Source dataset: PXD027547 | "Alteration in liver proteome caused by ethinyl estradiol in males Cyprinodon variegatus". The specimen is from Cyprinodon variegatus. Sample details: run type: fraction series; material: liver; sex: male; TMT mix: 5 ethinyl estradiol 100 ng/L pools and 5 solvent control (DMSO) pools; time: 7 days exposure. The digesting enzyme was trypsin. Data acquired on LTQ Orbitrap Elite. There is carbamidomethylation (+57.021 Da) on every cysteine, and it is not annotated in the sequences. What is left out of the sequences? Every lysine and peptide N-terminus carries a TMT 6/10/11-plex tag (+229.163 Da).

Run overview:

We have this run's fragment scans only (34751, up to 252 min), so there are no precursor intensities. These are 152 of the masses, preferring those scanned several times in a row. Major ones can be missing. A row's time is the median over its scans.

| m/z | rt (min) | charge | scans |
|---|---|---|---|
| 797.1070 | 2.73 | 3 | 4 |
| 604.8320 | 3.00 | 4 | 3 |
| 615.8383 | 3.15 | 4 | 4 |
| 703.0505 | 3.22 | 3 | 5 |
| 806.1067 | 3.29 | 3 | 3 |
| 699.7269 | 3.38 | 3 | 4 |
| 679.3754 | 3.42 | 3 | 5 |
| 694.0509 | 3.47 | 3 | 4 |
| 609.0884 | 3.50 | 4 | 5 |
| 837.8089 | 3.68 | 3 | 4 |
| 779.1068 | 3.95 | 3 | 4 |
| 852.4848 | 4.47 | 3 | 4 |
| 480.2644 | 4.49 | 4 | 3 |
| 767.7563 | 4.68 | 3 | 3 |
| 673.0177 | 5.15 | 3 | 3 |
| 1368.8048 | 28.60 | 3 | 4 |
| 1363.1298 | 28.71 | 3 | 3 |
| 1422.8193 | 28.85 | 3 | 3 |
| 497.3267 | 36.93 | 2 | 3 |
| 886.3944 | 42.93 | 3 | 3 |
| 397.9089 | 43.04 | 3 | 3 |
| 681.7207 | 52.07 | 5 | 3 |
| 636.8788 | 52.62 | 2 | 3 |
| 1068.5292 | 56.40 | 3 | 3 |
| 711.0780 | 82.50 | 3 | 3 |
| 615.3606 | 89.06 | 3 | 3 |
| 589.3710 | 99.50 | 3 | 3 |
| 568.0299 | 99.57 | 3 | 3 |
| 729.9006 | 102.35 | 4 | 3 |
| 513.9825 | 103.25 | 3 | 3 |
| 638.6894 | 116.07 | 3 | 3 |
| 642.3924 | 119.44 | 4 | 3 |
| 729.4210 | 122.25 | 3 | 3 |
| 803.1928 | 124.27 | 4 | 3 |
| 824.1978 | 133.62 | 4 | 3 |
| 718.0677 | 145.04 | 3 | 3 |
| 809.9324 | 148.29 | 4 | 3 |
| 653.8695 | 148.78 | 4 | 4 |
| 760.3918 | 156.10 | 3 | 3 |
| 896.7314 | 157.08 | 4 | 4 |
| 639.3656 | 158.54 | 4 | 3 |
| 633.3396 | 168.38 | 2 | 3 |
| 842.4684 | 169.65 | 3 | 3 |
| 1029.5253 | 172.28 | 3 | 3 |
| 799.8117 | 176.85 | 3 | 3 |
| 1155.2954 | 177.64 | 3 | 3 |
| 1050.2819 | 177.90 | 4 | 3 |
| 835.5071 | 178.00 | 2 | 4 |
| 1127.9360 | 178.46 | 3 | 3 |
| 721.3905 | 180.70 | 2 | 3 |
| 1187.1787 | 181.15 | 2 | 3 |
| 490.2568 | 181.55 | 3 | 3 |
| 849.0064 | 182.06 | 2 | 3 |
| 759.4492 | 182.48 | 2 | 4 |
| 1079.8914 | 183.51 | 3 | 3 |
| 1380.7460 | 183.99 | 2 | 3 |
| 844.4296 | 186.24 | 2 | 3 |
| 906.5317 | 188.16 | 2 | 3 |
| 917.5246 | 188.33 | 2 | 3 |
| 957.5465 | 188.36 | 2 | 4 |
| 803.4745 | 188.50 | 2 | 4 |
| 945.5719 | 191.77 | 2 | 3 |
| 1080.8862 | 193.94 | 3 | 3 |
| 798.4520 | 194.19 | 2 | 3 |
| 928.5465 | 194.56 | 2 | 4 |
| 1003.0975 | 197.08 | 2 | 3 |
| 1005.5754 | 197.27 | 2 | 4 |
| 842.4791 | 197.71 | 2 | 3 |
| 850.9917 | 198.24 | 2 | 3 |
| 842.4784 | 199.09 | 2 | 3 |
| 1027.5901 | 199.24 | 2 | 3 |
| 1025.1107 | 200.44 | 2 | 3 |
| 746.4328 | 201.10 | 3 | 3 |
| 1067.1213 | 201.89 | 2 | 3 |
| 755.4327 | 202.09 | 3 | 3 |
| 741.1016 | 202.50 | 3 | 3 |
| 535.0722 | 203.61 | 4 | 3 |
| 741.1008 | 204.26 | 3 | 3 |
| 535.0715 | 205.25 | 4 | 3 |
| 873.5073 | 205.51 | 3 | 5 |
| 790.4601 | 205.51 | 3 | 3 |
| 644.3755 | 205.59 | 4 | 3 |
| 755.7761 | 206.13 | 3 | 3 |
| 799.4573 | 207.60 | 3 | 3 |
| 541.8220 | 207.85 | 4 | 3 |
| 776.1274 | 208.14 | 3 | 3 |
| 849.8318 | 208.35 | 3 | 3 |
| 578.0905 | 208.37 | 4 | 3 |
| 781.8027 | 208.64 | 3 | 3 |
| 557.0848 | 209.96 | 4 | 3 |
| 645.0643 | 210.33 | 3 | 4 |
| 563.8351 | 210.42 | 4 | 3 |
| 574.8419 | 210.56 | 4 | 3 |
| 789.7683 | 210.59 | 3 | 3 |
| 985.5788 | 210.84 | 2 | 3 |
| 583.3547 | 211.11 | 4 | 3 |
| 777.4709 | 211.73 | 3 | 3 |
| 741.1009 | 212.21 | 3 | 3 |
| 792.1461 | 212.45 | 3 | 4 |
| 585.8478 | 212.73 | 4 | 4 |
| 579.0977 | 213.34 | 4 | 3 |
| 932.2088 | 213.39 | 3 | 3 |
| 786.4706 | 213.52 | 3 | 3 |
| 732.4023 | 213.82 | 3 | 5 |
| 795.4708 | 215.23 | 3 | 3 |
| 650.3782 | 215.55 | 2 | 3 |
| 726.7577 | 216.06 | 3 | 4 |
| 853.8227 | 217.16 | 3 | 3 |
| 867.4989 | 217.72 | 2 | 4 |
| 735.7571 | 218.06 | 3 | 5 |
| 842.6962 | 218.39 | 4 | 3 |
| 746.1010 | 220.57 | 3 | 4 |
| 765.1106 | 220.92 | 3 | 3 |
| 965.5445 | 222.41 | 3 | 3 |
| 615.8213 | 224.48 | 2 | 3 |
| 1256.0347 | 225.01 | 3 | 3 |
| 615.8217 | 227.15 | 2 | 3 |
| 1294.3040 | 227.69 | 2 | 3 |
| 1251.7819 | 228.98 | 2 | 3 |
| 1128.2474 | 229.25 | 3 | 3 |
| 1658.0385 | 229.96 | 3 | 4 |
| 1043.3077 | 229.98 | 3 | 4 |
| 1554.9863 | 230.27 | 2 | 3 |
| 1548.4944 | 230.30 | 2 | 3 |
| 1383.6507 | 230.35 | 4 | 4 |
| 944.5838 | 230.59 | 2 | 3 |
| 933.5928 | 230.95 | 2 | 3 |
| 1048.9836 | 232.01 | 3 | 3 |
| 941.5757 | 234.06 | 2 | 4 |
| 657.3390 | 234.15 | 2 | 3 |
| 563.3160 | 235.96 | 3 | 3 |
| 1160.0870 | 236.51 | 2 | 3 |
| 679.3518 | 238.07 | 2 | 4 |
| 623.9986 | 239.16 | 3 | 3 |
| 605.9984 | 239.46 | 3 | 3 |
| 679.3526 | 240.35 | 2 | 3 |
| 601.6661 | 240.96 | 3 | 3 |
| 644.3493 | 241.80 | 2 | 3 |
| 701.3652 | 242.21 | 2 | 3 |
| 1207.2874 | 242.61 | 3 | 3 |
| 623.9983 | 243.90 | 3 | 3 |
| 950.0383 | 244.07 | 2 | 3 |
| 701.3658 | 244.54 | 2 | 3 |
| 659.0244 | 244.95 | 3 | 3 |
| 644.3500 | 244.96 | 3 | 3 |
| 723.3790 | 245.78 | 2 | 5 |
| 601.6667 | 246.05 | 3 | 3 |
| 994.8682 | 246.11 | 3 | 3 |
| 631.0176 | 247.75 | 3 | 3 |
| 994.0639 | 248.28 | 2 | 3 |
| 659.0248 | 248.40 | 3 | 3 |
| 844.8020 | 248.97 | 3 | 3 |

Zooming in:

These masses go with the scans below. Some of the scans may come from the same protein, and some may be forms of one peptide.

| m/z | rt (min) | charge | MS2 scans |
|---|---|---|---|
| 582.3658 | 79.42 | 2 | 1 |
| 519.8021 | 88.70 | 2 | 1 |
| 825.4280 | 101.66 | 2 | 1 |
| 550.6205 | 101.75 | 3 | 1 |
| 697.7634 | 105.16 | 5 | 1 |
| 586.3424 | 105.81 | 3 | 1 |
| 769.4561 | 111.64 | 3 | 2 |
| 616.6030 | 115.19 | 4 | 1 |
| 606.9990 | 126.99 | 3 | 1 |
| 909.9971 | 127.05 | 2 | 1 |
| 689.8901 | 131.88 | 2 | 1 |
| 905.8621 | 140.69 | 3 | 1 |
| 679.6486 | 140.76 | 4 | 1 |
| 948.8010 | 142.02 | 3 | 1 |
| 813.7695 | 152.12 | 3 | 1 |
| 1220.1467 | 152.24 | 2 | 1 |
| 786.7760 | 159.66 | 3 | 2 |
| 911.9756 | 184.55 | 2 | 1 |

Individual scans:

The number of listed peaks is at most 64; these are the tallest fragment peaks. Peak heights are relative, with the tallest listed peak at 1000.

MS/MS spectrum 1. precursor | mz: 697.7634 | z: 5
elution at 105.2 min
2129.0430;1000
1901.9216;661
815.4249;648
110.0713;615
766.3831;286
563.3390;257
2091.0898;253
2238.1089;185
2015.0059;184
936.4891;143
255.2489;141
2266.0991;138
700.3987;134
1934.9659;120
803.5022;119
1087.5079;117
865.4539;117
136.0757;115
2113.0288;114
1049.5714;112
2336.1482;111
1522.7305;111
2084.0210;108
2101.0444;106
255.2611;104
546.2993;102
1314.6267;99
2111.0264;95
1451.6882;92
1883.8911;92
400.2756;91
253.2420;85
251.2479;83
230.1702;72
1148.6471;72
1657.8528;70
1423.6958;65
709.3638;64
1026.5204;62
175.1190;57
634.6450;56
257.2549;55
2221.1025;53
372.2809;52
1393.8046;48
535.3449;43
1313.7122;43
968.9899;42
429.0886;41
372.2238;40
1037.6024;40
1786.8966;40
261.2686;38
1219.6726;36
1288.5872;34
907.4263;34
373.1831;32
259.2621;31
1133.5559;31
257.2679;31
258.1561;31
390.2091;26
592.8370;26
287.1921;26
Candidates, best first:
1. GIYHDPNCNKEDINHAVLAVGYGVNTR (confidence 99%)
Peak identities: {"110.0713": "H immonium", "136.0757": "Y immonium", "175.1190": "y_1", "230.1702": "whole tag", "258.1561": "y_2-H2O", "287.1921": "b_1", "372.2809": "a_2", "373.1831": "y_3-NH3", "390.2091": "y_3", "400.2756": "b_2", "535.3449": "a_3", "546.2993": "y_5", "563.3390": "b_3", "634.6450": "b_12 3+", "700.3987": "b_4", "709.3638": "y_6", "766.3831": "y_7", "815.4249": "b_5", "865.4539": "y_8", "936.4891": "y_9", "1026.5204": "b_7", "1049.5714": "y_10", "1133.5559": "b_15 2+", "1148.6471": "y_11", "1219.6726": "y_12", "1657.8528": "b_10", "1786.8966": "b_11", "1901.9216": "b_12", "2015.0059": "b_13", "2101.0444": "a_14", "2111.0264": "b_14-H2O", "2129.0430": "b_14", "2238.1089": "a_15", "2266.0991": "b_15"}

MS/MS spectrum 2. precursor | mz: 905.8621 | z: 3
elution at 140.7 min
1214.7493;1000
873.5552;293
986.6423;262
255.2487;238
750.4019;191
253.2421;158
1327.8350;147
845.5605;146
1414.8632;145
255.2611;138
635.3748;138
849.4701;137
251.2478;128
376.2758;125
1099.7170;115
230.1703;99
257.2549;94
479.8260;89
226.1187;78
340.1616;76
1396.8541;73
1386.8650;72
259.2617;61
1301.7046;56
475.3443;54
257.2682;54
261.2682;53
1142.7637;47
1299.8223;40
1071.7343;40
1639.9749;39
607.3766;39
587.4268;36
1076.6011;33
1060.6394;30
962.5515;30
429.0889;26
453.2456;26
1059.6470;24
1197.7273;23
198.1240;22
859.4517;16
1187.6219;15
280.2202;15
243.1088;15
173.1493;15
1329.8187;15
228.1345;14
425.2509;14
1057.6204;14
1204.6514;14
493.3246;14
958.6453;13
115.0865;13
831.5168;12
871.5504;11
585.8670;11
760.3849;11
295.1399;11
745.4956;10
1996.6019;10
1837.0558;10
Candidates, best first:
1. KTGQLIDLSPQNLVDCVK (confidence 99%)
Peak identities: {"198.1240": "int PQ-CO", "226.1187": "int PQ", "228.1345": "int NL", "230.1703": "whole tag", "243.1088": "int QN", "340.1616": "int PQN", "376.2758": "y_1", "453.2456": "int PQNL", "475.3443": "y_2", "587.4268": "b_1", "635.3748": "y_3", "745.4956": "b_3", "750.4019": "y_4", "845.5605": "a_4", "849.4701": "y_5", "873.5552": "b_4", "958.6453": "a_5", "962.5515": "y_6", "986.6423": "b_5", "1071.7343": "a_6", "1076.6011": "y_7", "1099.7170": "b_6", "1187.6219": "y_8-NH3", "1197.7273": "b_7-NH3", "1204.6514": "y_8", "1214.7493": "b_7", "1301.7046": "y_9", "1327.8350": "b_8", "1386.8650": "a_9", "1396.8541": "b_9-H2O", "1414.8632": "b_9", "1639.9749": "b_11"}

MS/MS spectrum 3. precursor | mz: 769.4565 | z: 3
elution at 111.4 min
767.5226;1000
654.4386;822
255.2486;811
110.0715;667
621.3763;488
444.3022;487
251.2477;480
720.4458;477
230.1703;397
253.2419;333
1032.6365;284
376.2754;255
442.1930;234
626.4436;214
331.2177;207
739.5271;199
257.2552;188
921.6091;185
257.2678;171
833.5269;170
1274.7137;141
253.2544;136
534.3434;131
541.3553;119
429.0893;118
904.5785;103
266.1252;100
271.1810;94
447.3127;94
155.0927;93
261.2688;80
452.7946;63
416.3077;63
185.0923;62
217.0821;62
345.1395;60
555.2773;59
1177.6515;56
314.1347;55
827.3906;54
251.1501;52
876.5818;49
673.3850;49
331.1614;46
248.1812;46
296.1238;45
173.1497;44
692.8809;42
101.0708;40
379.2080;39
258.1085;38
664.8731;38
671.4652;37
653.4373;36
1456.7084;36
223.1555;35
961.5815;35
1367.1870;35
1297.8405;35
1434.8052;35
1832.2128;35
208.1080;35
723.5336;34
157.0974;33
Candidates, best first:
1. TLPILHQPSEQIVSSAK (confidence 99%)
Peak identities: {"101.0708": "Q immonium", "110.0715": "H immonium", "157.0974": "int PS-CO", "185.0923": "int PS", "217.0821": "int SE", "223.1555": "int LH-CO", "230.1703": "whole tag", "251.1501": "int LH", "258.1085": "int EQ", "266.1252": "int HQ", "296.1238": "int PSE-H2O", "314.1347": "int PSE", "331.2177": "b_1", "345.1395": "int SEQ", "376.2754": "y_1", "379.2080": "int LHQ", "416.3077": "a_2", "442.1930": "int QPSE", "444.3022": "b_2", "447.3127": "y_2", "452.7946": "b_6 2+", "534.3434": "y_3", "541.3553": "b_3", "555.2773": "int PSEQI", "621.3763": "y_4", "626.4436": "a_4", "654.4386": "b_4", "664.8731": "b_10-NH3 2+", "673.3850": "b_10 2+", "692.8809": "y_11-H2O 2+", "720.4458": "y_5", "739.5271": "a_5", "767.5226": "b_5", "833.5269": "y_6", "876.5818": "a_6", "904.5785": "b_6", "961.5815": "y_7", "1032.6365": "b_7", "1177.6515": "y_9", "1274.7137": "y_10"}

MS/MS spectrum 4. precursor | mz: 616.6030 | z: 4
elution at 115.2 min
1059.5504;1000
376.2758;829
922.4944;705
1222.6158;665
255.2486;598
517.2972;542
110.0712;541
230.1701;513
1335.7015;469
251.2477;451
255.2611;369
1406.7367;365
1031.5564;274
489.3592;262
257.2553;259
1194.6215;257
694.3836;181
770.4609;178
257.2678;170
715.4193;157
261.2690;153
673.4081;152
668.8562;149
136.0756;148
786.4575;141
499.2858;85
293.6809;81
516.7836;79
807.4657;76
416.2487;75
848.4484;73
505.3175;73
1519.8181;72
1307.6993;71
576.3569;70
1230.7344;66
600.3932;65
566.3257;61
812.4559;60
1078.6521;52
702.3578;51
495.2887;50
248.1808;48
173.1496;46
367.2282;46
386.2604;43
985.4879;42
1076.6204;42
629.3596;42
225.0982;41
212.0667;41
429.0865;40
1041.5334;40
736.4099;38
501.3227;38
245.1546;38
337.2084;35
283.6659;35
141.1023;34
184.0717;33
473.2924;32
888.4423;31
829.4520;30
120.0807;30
Candidates, best first:
1. HQAQIDHYLALVNNQIK (confidence 99%)
Peak identities: {"110.0712": "H immonium", "136.0756": "Y immonium", "230.1701": "whole tag", "283.6659": "b_3 2+", "367.2282": "b_1", "376.2758": "y_1", "489.3592": "y_2", "495.2887": "b_2", "566.3257": "b_3", "600.3932": "y_3-NH3", "694.3836": "b_4", "807.4657": "b_5", "922.4944": "b_6", "1031.5564": "a_7", "1041.5334": "b_7-H2O", "1059.5504": "b_7", "1194.6215": "a_8", "1222.6158": "b_8", "1307.6993": "a_9", "1335.7015": "b_9", "1406.7367": "b_10", "1519.8181": "b_11"}

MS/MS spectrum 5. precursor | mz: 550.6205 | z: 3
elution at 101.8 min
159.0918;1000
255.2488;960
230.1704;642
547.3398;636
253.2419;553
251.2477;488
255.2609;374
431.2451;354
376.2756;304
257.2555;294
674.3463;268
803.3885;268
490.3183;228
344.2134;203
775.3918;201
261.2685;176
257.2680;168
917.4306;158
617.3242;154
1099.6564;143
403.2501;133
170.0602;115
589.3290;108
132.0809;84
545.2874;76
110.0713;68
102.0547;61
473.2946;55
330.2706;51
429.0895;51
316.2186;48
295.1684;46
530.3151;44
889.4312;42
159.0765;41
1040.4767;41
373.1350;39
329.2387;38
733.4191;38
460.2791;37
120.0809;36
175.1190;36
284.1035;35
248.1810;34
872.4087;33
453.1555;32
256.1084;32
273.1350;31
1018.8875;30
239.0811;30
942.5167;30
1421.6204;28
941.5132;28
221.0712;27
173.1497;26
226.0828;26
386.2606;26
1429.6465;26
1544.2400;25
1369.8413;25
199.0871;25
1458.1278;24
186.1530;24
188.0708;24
Candidates, best first:
1. NSWGENWGNK (confidence 99%)
Peak identities: {"102.0547": "E immonium", "159.0918": "W immonium", "230.1704": "whole tag", "316.2186": "a_1", "344.2134": "b_1", "376.2756": "y_1", "403.2501": "a_2", "431.2451": "b_2", "473.2946": "y_2-NH3", "490.3183": "y_2", "530.3151": "y_3-NH3", "547.3398": "y_3", "589.3290": "a_3", "617.3242": "b_3", "674.3463": "b_4", "733.4191": "y_4", "775.3918": "a_5", "803.3885": "b_5", "889.4312": "a_6", "917.4306": "b_6"}

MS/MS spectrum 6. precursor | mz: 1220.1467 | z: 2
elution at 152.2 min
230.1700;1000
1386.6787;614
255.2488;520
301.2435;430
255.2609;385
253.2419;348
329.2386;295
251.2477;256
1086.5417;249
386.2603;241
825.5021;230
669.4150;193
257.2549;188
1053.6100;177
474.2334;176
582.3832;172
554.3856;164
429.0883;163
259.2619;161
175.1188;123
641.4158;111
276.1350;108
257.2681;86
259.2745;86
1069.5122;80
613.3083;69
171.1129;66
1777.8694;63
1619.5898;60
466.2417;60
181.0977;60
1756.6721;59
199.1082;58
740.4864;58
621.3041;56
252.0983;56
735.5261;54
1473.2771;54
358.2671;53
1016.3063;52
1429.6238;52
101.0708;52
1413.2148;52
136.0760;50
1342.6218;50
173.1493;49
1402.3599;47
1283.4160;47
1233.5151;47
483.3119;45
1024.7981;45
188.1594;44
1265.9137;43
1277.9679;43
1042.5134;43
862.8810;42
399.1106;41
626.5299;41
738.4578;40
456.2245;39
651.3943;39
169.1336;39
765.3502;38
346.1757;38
Candidates, best first:
1. VGPVSVGIDATQPTFQFYQR (confidence 99%)
Peak identities: {"101.0708": "Q immonium", "136.0760": "Y immonium", "175.1188": "y_1", "230.1700": "whole tag", "301.2435": "a_1", "329.2386": "b_1", "346.1757": "int PTF", "358.2671": "a_2", "386.2603": "b_2", "466.2417": "y_3", "474.2334": "int QPTF", "483.3119": "b_3", "554.3856": "a_4", "582.3832": "b_4", "613.3083": "y_4", "621.3041": "int PTFQF", "641.4158": "a_5", "669.4150": "b_5", "825.5021": "b_7", "1053.6100": "b_9", "1069.5122": "y_8-NH3", "1086.5417": "y_8", "1386.6787": "y_11"}

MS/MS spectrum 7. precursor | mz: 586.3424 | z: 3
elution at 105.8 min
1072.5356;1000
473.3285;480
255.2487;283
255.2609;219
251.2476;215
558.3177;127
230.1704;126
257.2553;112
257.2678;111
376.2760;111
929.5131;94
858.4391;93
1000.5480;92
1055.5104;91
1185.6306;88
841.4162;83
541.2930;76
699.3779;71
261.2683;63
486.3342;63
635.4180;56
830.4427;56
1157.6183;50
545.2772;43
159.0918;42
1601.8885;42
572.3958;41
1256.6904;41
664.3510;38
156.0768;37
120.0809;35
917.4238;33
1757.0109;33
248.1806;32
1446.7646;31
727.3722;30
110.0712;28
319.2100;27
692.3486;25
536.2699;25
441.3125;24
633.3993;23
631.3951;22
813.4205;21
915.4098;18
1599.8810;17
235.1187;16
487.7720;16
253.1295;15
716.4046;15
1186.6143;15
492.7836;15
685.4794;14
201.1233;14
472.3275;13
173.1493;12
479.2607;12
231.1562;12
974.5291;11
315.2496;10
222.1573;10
Candidates, best first:
1. GRDWNVDLVPK (confidence 99%)
Peak identities: {"159.0918": "W immonium", "230.1704": "whole tag", "376.2760": "y_1", "473.3285": "y_2", "479.2607": "b_6 2+", "541.2930": "b_3-NH3", "558.3177": "b_3", "572.3958": "y_3", "685.4794": "y_4", "727.3722": "b_4-NH3", "830.4427": "a_5", "841.4162": "b_5-NH3", "858.4391": "b_5", "1055.5104": "b_7-NH3", "1072.5356": "b_7", "1157.6183": "a_8", "1185.6306": "b_8", "1757.0109": "prec"}

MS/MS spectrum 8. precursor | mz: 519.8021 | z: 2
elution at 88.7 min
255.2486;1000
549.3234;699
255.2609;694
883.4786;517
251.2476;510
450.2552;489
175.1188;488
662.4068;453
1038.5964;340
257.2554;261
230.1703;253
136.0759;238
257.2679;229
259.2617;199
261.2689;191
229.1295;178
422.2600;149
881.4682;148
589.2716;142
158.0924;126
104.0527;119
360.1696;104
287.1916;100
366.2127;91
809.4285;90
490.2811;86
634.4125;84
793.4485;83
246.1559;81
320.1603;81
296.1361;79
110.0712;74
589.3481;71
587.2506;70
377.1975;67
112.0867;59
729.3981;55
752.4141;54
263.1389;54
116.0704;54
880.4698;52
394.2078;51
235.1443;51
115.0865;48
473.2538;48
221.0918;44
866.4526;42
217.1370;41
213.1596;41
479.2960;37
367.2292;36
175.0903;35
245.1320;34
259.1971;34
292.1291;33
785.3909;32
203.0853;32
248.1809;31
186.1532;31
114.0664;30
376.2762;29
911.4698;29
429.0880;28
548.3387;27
Candidates, best first:
1. GYVLMAR (confidence 99%)
Peak identities: {"104.0527": "M immonium", "112.0867": "R-NH3 immonium", "136.0759": "Y immonium", "158.0924": "y_1-NH3", "175.1188": "y_1", "229.1295": "y_2-NH3", "230.1703": "whole tag", "246.1559": "y_2", "259.1971": "a_1", "287.1916": "b_1", "360.1696": "y_3-NH3", "377.1975": "y_3", "422.2600": "a_2", "450.2552": "b_2", "473.2538": "y_4-NH3", "490.2811": "y_4", "549.3234": "b_3", "589.3481": "y_5", "634.4125": "a_4", "662.4068": "b_4", "752.4141": "y_6", "793.4485": "b_5", "1038.5964": "prec"}

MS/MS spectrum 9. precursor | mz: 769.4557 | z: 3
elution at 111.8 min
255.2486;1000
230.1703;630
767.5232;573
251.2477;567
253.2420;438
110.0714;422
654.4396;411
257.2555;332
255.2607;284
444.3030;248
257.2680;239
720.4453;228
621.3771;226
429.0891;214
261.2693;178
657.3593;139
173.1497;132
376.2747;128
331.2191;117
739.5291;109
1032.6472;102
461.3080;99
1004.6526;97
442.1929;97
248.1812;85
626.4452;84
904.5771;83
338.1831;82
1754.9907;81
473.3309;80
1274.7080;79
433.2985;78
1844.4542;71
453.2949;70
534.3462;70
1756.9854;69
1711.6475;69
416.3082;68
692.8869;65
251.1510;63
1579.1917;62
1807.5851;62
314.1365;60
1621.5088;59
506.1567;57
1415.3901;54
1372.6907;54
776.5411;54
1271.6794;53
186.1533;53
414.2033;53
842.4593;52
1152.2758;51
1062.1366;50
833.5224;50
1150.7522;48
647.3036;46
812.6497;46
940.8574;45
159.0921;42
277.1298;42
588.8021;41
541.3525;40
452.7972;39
The same precursor as scan 3 and at about the same time. Recurring here: that scan's b_6 2+, b_7, y_1, y_3, y_4, y_5, y_6 and y_10.
Candidates, best first:
1. TLPILHQPSEQIVSSAK (confidence 99%)
Peak identities: {"110.0714": "H immonium", "230.1703": "whole tag", "314.1365": "int PSE", "331.2191": "b_1", "376.2747": "y_1", "416.3082": "a_2", "442.1929": "int QPSE", "444.3030": "b_2", "452.7972": "b_6 2+", "534.3462": "y_3", "541.3525": "b_3", "621.3771": "y_4", "626.4452": "a_4", "654.4396": "b_4", "692.8869": "y_11-H2O 2+", "720.4453": "y_5", "739.5291": "a_5", "767.5232": "b_5", "833.5224": "y_6", "904.5771": "b_6", "1004.6526": "a_7", "1032.6472": "b_7", "1274.7080": "y_10", "1754.9907": "b_14-H2O"}

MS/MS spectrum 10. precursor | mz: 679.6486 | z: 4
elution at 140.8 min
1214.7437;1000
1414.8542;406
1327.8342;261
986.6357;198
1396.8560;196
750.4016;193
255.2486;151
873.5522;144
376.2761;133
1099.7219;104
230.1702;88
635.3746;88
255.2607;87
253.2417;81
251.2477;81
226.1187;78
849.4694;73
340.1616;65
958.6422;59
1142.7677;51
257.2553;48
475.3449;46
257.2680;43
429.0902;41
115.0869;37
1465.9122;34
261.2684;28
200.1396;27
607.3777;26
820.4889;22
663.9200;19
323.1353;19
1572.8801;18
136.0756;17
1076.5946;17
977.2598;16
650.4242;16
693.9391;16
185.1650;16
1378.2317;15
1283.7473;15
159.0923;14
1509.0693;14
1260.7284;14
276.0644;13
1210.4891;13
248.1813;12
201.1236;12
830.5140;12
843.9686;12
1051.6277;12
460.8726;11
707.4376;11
Same neutral mass as scan 2, at another charge and at about the same time. Recurring here: that scan's b_8, b_9, y_1, y_2, y_3, y_4, y_5 and y_7.
Candidates, best first:
1. KTGQLIDLSPQNLVDCVK (confidence 99%)
Peak identities: {"201.1236": "int LS", "226.1187": "int PQ", "230.1702": "whole tag", "276.0644": "int DC", "340.1616": "int PQN", "376.2761": "y_1", "475.3449": "y_2", "635.3746": "y_3", "750.4016": "y_4", "820.4889": "b_11 2+", "849.4694": "y_5", "873.5522": "b_4", "958.6422": "a_5", "986.6357": "b_5", "1076.5946": "y_7", "1099.7219": "b_6", "1214.7437": "b_7", "1327.8342": "b_8", "1396.8560": "b_9-H2O", "1414.8542": "b_9"}

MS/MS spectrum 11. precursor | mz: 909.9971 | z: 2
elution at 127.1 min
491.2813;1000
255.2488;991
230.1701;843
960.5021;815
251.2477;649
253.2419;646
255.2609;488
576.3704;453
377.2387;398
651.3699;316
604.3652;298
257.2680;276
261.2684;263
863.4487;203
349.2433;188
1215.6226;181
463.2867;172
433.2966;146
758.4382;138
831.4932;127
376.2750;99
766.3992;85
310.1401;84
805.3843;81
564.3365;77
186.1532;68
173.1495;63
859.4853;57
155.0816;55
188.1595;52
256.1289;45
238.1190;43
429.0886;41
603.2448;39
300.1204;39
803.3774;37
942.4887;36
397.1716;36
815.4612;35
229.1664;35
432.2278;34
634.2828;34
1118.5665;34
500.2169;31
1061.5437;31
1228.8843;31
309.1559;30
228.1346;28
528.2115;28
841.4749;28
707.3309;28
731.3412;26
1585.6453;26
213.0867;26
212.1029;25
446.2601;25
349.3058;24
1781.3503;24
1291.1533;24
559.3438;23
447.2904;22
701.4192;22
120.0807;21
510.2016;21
Candidates, best first:
1. FNLPGTPPDSMGK (confidence 99%)
Peak identities: {"120.0807": "F immonium", "155.0816": "int PG", "213.0867": "int PD", "228.1346": "int NL", "230.1701": "whole tag", "238.1190": "int PGT-H2O", "256.1289": "int PGT", "300.1204": "int PDS", "310.1401": "int PPD", "349.2433": "a_1", "376.2750": "y_1", "377.2387": "b_1", "397.1716": "int PPDS", "432.2278": "y_6 2+", "433.2966": "y_2", "463.2867": "a_2", "491.2813": "b_2", "528.2115": "int PPDSM", "564.3365": "y_3", "576.3704": "a_3", "604.3652": "b_3", "651.3699": "y_4", "701.4192": "b_4", "758.4382": "b_5", "766.3992": "y_5", "831.4932": "a_6", "841.4749": "b_6-H2O", "859.4853": "b_6", "863.4487": "y_6", "942.4887": "y_7-H2O", "960.5021": "y_7", "1061.5437": "y_8", "1118.5665": "y_9", "1215.6226": "y_10"}

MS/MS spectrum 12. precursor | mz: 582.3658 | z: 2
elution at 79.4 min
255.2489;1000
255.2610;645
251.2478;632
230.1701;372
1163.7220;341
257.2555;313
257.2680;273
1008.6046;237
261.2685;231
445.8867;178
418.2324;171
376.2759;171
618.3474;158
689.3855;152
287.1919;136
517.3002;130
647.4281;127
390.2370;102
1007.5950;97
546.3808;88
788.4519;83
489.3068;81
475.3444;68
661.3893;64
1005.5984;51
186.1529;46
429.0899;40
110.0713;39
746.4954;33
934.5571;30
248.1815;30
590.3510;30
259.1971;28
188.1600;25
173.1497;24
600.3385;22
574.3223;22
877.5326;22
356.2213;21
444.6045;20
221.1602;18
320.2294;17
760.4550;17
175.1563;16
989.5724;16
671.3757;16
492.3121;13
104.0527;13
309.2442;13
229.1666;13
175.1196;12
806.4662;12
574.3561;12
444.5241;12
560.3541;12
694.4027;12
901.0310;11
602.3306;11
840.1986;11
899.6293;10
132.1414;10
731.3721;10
Candidates, best first:
1. GMVTAVK (confidence 99%)
Peak identities: {"104.0527": "M immonium", "230.1701": "whole tag", "259.1971": "a_1", "287.1919": "b_1", "376.2759": "y_1", "390.2370": "a_2", "418.2324": "b_2", "475.3444": "y_2", "489.3068": "a_3", "517.3002": "b_3", "546.3808": "y_3", "590.3510": "a_4", "600.3385": "b_4-H2O", "618.3474": "b_4", "647.4281": "y_4", "661.3893": "a_5", "671.3757": "b_5-H2O", "689.3855": "b_5", "746.4954": "y_5", "760.4550": "a_6", "788.4519": "b_6", "877.5326": "y_6", "1163.7220": "prec"}

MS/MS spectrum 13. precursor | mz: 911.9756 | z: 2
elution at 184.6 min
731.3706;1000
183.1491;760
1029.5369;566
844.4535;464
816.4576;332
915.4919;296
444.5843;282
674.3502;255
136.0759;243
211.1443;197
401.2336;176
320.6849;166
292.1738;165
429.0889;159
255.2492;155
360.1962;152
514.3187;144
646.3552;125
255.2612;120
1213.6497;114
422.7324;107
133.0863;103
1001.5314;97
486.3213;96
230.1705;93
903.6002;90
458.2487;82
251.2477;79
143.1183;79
Candidates, best first:
1. GNLCGIANLASYPIM (confidence 99%)
Peak identities: {"136.0759": "Y immonium", "183.1491": "int PI-CO", "211.1443": "int PI", "230.1705": "whole tag", "360.1962": "y_3", "401.2336": "b_2", "486.3213": "a_3", "514.3187": "b_3", "646.3552": "a_4", "674.3502": "b_4", "731.3706": "b_5", "816.4576": "a_6", "844.4535": "b_6", "915.4919": "b_7", "1029.5369": "b_8", "1213.6497": "b_10"}

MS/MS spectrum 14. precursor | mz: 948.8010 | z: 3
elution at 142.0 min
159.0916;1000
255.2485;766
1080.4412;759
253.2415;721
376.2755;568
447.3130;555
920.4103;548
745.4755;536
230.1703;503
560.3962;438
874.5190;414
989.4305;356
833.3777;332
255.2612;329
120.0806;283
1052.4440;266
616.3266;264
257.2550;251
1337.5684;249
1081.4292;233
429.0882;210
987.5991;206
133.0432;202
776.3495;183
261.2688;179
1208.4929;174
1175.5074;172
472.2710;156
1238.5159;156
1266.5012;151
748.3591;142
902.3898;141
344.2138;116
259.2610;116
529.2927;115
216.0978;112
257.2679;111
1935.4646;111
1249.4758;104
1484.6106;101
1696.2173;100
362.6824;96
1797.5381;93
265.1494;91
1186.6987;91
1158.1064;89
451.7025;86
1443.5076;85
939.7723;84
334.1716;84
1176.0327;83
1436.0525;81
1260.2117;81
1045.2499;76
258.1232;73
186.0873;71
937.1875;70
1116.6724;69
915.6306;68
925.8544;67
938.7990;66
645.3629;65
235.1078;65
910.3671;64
Candidates, best first:
1. NQGSCGSCWAFSSAGALEGQLAK (confidence 99%)
Peak identities: {"120.0806": "F immonium", "133.0432": "C(cam) immonium", "159.0916": "W immonium", "186.0873": "int QG", "216.0978": "int SAG", "230.1703": "whole tag", "235.1078": "int FS", "258.1232": "int WA", "344.2138": "b_1", "376.2755": "y_1", "447.3130": "y_2", "472.2710": "b_2", "529.2927": "b_3", "560.3962": "y_3", "616.3266": "b_4", "745.4755": "y_5", "748.3591": "a_5", "776.3495": "b_5", "833.3777": "b_6", "874.5190": "y_6", "902.3898": "b_7-H2O", "920.4103": "b_7", "987.5991": "y_7", "1052.4440": "a_8", "1080.4412": "b_8", "1186.6987": "y_10", "1337.5684": "b_10", "1484.6106": "b_11"}

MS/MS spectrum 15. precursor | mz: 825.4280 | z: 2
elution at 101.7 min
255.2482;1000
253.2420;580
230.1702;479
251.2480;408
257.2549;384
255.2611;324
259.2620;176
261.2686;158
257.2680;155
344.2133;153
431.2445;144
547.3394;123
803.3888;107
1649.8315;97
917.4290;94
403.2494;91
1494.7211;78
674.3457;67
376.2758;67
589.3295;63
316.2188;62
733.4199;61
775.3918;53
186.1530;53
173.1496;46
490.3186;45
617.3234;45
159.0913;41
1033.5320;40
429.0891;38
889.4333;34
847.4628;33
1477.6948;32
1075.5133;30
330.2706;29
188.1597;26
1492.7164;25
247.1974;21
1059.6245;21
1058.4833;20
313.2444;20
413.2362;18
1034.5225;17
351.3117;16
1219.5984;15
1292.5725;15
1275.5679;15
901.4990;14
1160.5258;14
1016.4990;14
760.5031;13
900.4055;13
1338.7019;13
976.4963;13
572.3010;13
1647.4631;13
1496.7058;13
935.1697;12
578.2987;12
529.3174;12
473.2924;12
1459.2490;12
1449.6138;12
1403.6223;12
Same neutral mass as scan 5, in a different charge state and at about the same time. The peaks in common include scan 5's b_3, b_4, b_5, b_6, y_1, y_2, y_3 and y_4.
Candidates, best first:
1. NSWGENWGNK (confidence 99%)
Peak identities: {"159.0913": "W immonium", "230.1702": "whole tag", "316.2188": "a_1", "344.2133": "b_1", "376.2758": "y_1", "403.2494": "a_2", "413.2362": "b_2-H2O", "431.2445": "b_2", "473.2924": "y_2-NH3", "490.3186": "y_2", "547.3394": "y_3", "589.3295": "a_3", "617.3234": "b_3", "674.3457": "b_4", "733.4199": "y_4", "775.3918": "a_5", "803.3888": "b_5", "847.4628": "y_5", "889.4333": "a_6", "900.4055": "b_6-NH3", "917.4290": "b_6", "976.4963": "y_6", "1016.4990": "y_7-NH3", "1033.5320": "y_7", "1160.5258": "b_8", "1219.5984": "y_8"}

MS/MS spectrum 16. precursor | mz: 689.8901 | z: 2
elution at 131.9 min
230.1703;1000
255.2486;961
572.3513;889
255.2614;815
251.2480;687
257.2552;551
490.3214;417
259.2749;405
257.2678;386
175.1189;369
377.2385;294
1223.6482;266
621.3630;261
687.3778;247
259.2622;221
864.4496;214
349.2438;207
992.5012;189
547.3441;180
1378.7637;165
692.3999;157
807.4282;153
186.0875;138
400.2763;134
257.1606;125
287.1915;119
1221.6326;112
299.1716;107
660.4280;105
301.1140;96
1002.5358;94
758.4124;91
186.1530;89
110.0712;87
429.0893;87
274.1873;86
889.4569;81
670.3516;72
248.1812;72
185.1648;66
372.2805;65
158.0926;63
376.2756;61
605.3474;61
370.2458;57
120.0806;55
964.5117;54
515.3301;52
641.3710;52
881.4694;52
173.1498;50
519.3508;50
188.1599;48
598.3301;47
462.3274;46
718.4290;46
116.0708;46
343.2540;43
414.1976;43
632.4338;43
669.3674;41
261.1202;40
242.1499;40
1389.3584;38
Candidates, best first:
1. FLMAN[+0.9840]GQLVR (confidence 99%)
Peak identities: {"120.0806": "F immonium", "158.0926": "y_1-NH3", "175.1189": "y_1", "230.1703": "whole tag", "257.1606": "y_2-NH3", "274.1873": "y_2", "299.1716": "int GQL", "301.1140": "int N[+0.9840]GQ", "349.2438": "a_1", "370.2458": "y_3-NH3", "377.2385": "b_1", "414.1976": "int N[+0.9840]GQL", "462.3274": "a_2", "490.3214": "b_2", "515.3301": "y_4", "572.3513": "y_5", "621.3630": "b_3", "670.3516": "y_6-NH3", "687.3778": "y_6", "692.3999": "b_4", "758.4124": "y_7", "807.4282": "b_5", "864.4496": "b_6", "889.4569": "y_8", "964.5117": "a_7", "992.5012": "b_7", "1002.5358": "y_9", "1378.7637": "prec"}

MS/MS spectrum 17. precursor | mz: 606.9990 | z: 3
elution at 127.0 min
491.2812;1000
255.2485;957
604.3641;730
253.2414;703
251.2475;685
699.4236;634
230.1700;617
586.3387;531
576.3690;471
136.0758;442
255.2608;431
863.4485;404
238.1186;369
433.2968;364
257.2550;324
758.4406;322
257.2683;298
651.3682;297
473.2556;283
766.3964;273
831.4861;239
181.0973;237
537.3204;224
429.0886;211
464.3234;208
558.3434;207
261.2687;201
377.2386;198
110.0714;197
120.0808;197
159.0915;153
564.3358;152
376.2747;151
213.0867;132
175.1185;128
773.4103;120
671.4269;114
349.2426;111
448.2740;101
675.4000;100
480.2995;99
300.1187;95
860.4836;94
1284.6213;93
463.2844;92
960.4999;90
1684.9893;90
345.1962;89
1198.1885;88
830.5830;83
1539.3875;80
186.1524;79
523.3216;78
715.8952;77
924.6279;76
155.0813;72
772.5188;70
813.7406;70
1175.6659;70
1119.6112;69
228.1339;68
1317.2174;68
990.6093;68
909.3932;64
Same neutral mass as scan 11, in a different charge state and at about the same time. Recurring here: that scan's b_5, y_1, y_2, y_3, y_4, y_5, y_6 and y_7.
Candidates, best first:
1. FNLPGTPPDSMGK (confidence 99%)
Peak identities: {"120.0808": "F immonium", "230.1700": "whole tag", "300.1187": "int PDS", "349.2426": "a_1", "376.2747": "y_1", "377.2386": "b_1", "433.2968": "y_2", "463.2844": "a_2", "491.2812": "b_2", "564.3358": "y_3", "576.3690": "a_3", "604.3641": "b_3", "651.3682": "y_4", "758.4406": "b_5", "766.3964": "y_5", "863.4485": "y_6", "960.4999": "y_7"}

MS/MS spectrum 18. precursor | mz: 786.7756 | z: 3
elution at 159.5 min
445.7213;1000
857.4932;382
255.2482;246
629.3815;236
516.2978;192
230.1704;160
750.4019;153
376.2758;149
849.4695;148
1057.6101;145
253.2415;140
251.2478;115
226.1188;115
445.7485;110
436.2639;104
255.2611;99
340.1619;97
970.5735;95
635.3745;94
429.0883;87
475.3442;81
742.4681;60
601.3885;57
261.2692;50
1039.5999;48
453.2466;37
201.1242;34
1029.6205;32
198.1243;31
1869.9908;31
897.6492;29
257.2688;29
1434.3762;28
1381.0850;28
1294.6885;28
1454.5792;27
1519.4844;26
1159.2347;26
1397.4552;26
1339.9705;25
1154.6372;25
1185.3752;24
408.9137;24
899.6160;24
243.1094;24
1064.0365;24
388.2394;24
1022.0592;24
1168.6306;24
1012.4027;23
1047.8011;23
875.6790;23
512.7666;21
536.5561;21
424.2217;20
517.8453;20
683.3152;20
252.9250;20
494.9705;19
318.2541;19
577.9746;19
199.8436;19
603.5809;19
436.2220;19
Relative to scan 2, this peptide measures about 357.26 Da lighter. Recurring here: scan 2's y_1, y_2, y_3, y_4 and y_5. Shifted by that mass: scan 2's b_3 to 388.2394 (b_2 here), b_4 to 516.2978 (b_3 here), b_5 to 629.3815 (b_4 here), b_6 to 742.4681 (b_5 here), b_7 to 857.4932 (b_6 here).
Candidates, best first:
1. TGQLIDLSPQNLVDCVK (confidence 99%)
Peak identities: {"230.1704": "whole tag", "340.1619": "int PQN", "376.2758": "y_1", "388.2394": "b_2", "453.2466": "int PQNL", "475.3442": "y_2", "516.2978": "b_3", "601.3885": "a_4", "629.3815": "b_4", "635.3745": "y_3", "742.4681": "b_5", "750.4019": "y_4", "849.4695": "y_5", "857.4932": "b_6", "970.5735": "b_7", "1029.6205": "a_8", "1039.5999": "b_8-H2O", "1057.6101": "b_8"}

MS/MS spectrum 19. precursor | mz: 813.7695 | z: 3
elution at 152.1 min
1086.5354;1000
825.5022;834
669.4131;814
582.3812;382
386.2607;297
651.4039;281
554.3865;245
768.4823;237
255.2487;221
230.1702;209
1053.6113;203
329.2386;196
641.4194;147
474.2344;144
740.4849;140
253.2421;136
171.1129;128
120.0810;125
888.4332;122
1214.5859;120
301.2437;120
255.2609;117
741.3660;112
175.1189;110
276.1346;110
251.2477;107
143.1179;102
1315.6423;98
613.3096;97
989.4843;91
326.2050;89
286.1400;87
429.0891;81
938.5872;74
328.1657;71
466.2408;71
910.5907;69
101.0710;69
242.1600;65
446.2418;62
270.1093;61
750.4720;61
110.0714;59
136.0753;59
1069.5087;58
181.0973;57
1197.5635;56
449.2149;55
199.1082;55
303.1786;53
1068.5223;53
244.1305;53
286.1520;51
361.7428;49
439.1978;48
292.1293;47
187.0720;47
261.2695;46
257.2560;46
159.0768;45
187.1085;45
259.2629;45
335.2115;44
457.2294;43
Same neutral mass as scan 6, in a different charge state and at about the same time. The peaks in common include scan 6's b_4, b_5, b_7, b_9, y_1, y_3, y_4 and y_8.
Candidates, best first:
1. VGPVSVGIDATQPTFQFYQR (confidence 99%)
Peak identities: {"101.0710": "Q immonium", "120.0810": "F immonium", "136.0753": "Y immonium", "143.1179": "int GI-CO", "159.0768": "int DA-CO", "171.1129": "int GI", "175.1189": "y_1", "181.0973": "int PT-H2O", "187.0720": "int DA", "187.1085": "int VS", "199.1082": "int PT", "230.1702": "whole tag", "244.1305": "int SVG", "276.1346": "int FQ", "286.1400": "int GID", "286.1520": "y_2-NH3", "292.1293": "int YQ", "301.2437": "a_1", "303.1786": "y_2", "329.2386": "b_1", "386.2607": "b_2", "439.1978": "int QFY", "449.2149": "y_3-NH3", "466.2408": "y_3", "474.2344": "int QPTF", "554.3865": "a_4", "582.3812": "b_4", "613.3096": "y_4", "641.4194": "a_5", "651.4039": "b_5-H2O", "669.4131": "b_5", "740.4849": "a_6", "741.3660": "y_5", "750.4720": "b_6-H2O", "768.4823": "b_6", "825.5022": "b_7", "888.4332": "y_6", "910.5907": "a_8", "938.5872": "b_8", "989.4843": "y_7", "1053.6113": "b_9", "1068.5223": "y_8-H2O", "1069.5087": "y_8-NH3", "1086.5354": "y_8", "1197.5635": "y_9-NH3", "1214.5859": "y_9", "1315.6423": "y_10"}

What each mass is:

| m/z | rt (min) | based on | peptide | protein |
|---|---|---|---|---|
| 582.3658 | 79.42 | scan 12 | GMVTAVK | Cathepsin K (A0A3Q2DBK8) |
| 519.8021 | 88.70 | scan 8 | GYVLMAR | Cathepsin K (A0A3Q2DBK8) |
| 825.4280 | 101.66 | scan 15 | NSWGENWGNK | Cathepsin K (A0A3Q2DBK8) |
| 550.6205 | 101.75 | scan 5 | NSWGENWGNK | Cathepsin K (A0A3Q2DBK8) |
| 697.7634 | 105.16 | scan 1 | GIYHDPNCNKEDINHAVLAVGYGVNTR | Cathepsin K (A0A3Q2DBK8) |
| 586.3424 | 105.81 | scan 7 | GRDWNVDLVPK | Rab GDP dissociation inhibitor (A0A3Q2CAZ5) |
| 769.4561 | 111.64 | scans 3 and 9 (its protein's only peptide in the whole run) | TLPILHQPSEQIVSSAK | Perilipin (A0A3Q2E7Y8) (rests on one peptide) |
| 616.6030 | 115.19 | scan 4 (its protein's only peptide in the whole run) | HQAQIDHYLALVNNQIK | Reticulon (A0A3Q2CEX2) (rests on one peptide) |
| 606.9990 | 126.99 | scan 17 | FNLPGTPPDSMGK | Rab GDP dissociation inhibitor (A0A3Q2CAZ5) |
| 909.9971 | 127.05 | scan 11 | FNLPGTPPDSMGK | Rab GDP dissociation inhibitor (A0A3Q2CAZ5) |
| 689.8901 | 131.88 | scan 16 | FLMAN[+0.9840]GQLVR | Rab GDP dissociation inhibitor (A0A3Q2CAZ5) |
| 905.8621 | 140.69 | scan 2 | KTGQLIDLSPQNLVDCVK | Cathepsin K (A0A3Q2DBK8) |
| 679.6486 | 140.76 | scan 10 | KTGQLIDLSPQNLVDCVK | Cathepsin K (A0A3Q2DBK8) |
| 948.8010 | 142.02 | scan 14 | NQGSCGSCWAFSSAGALEGQLAK | Cathepsin K (A0A3Q2DBK8) |
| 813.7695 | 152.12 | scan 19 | VGPVSVGIDATQPTFQFYQR | Cathepsin K (A0A3Q2DBK8) |
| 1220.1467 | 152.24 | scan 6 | VGPVSVGIDATQPTFQFYQR | Cathepsin K (A0A3Q2DBK8) |
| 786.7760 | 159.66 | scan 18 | TGQLIDLSPQNLVDCVK | Cathepsin K (A0A3Q2DBK8) |
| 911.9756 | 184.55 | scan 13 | GNLCGIANLASYPIM | Cathepsin K (A0A3Q2DBK8) |

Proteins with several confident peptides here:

- Scans 1, 2, 5, 6, 8, 10, 12, 13, 14, 15, 18 and 19: 9 peptides of Cathepsin K (A0A3Q2DBK8). These scans cover residues 129-176, 246-292, 301-317 and 320-334 of its 334 residues.
- Scans 7, 11, 16 and 17: 3 peptides of Rab GDP dissociation inhibitor (A0A3Q2CAZ5). These scans cover residues 56-89 of its 263 residues.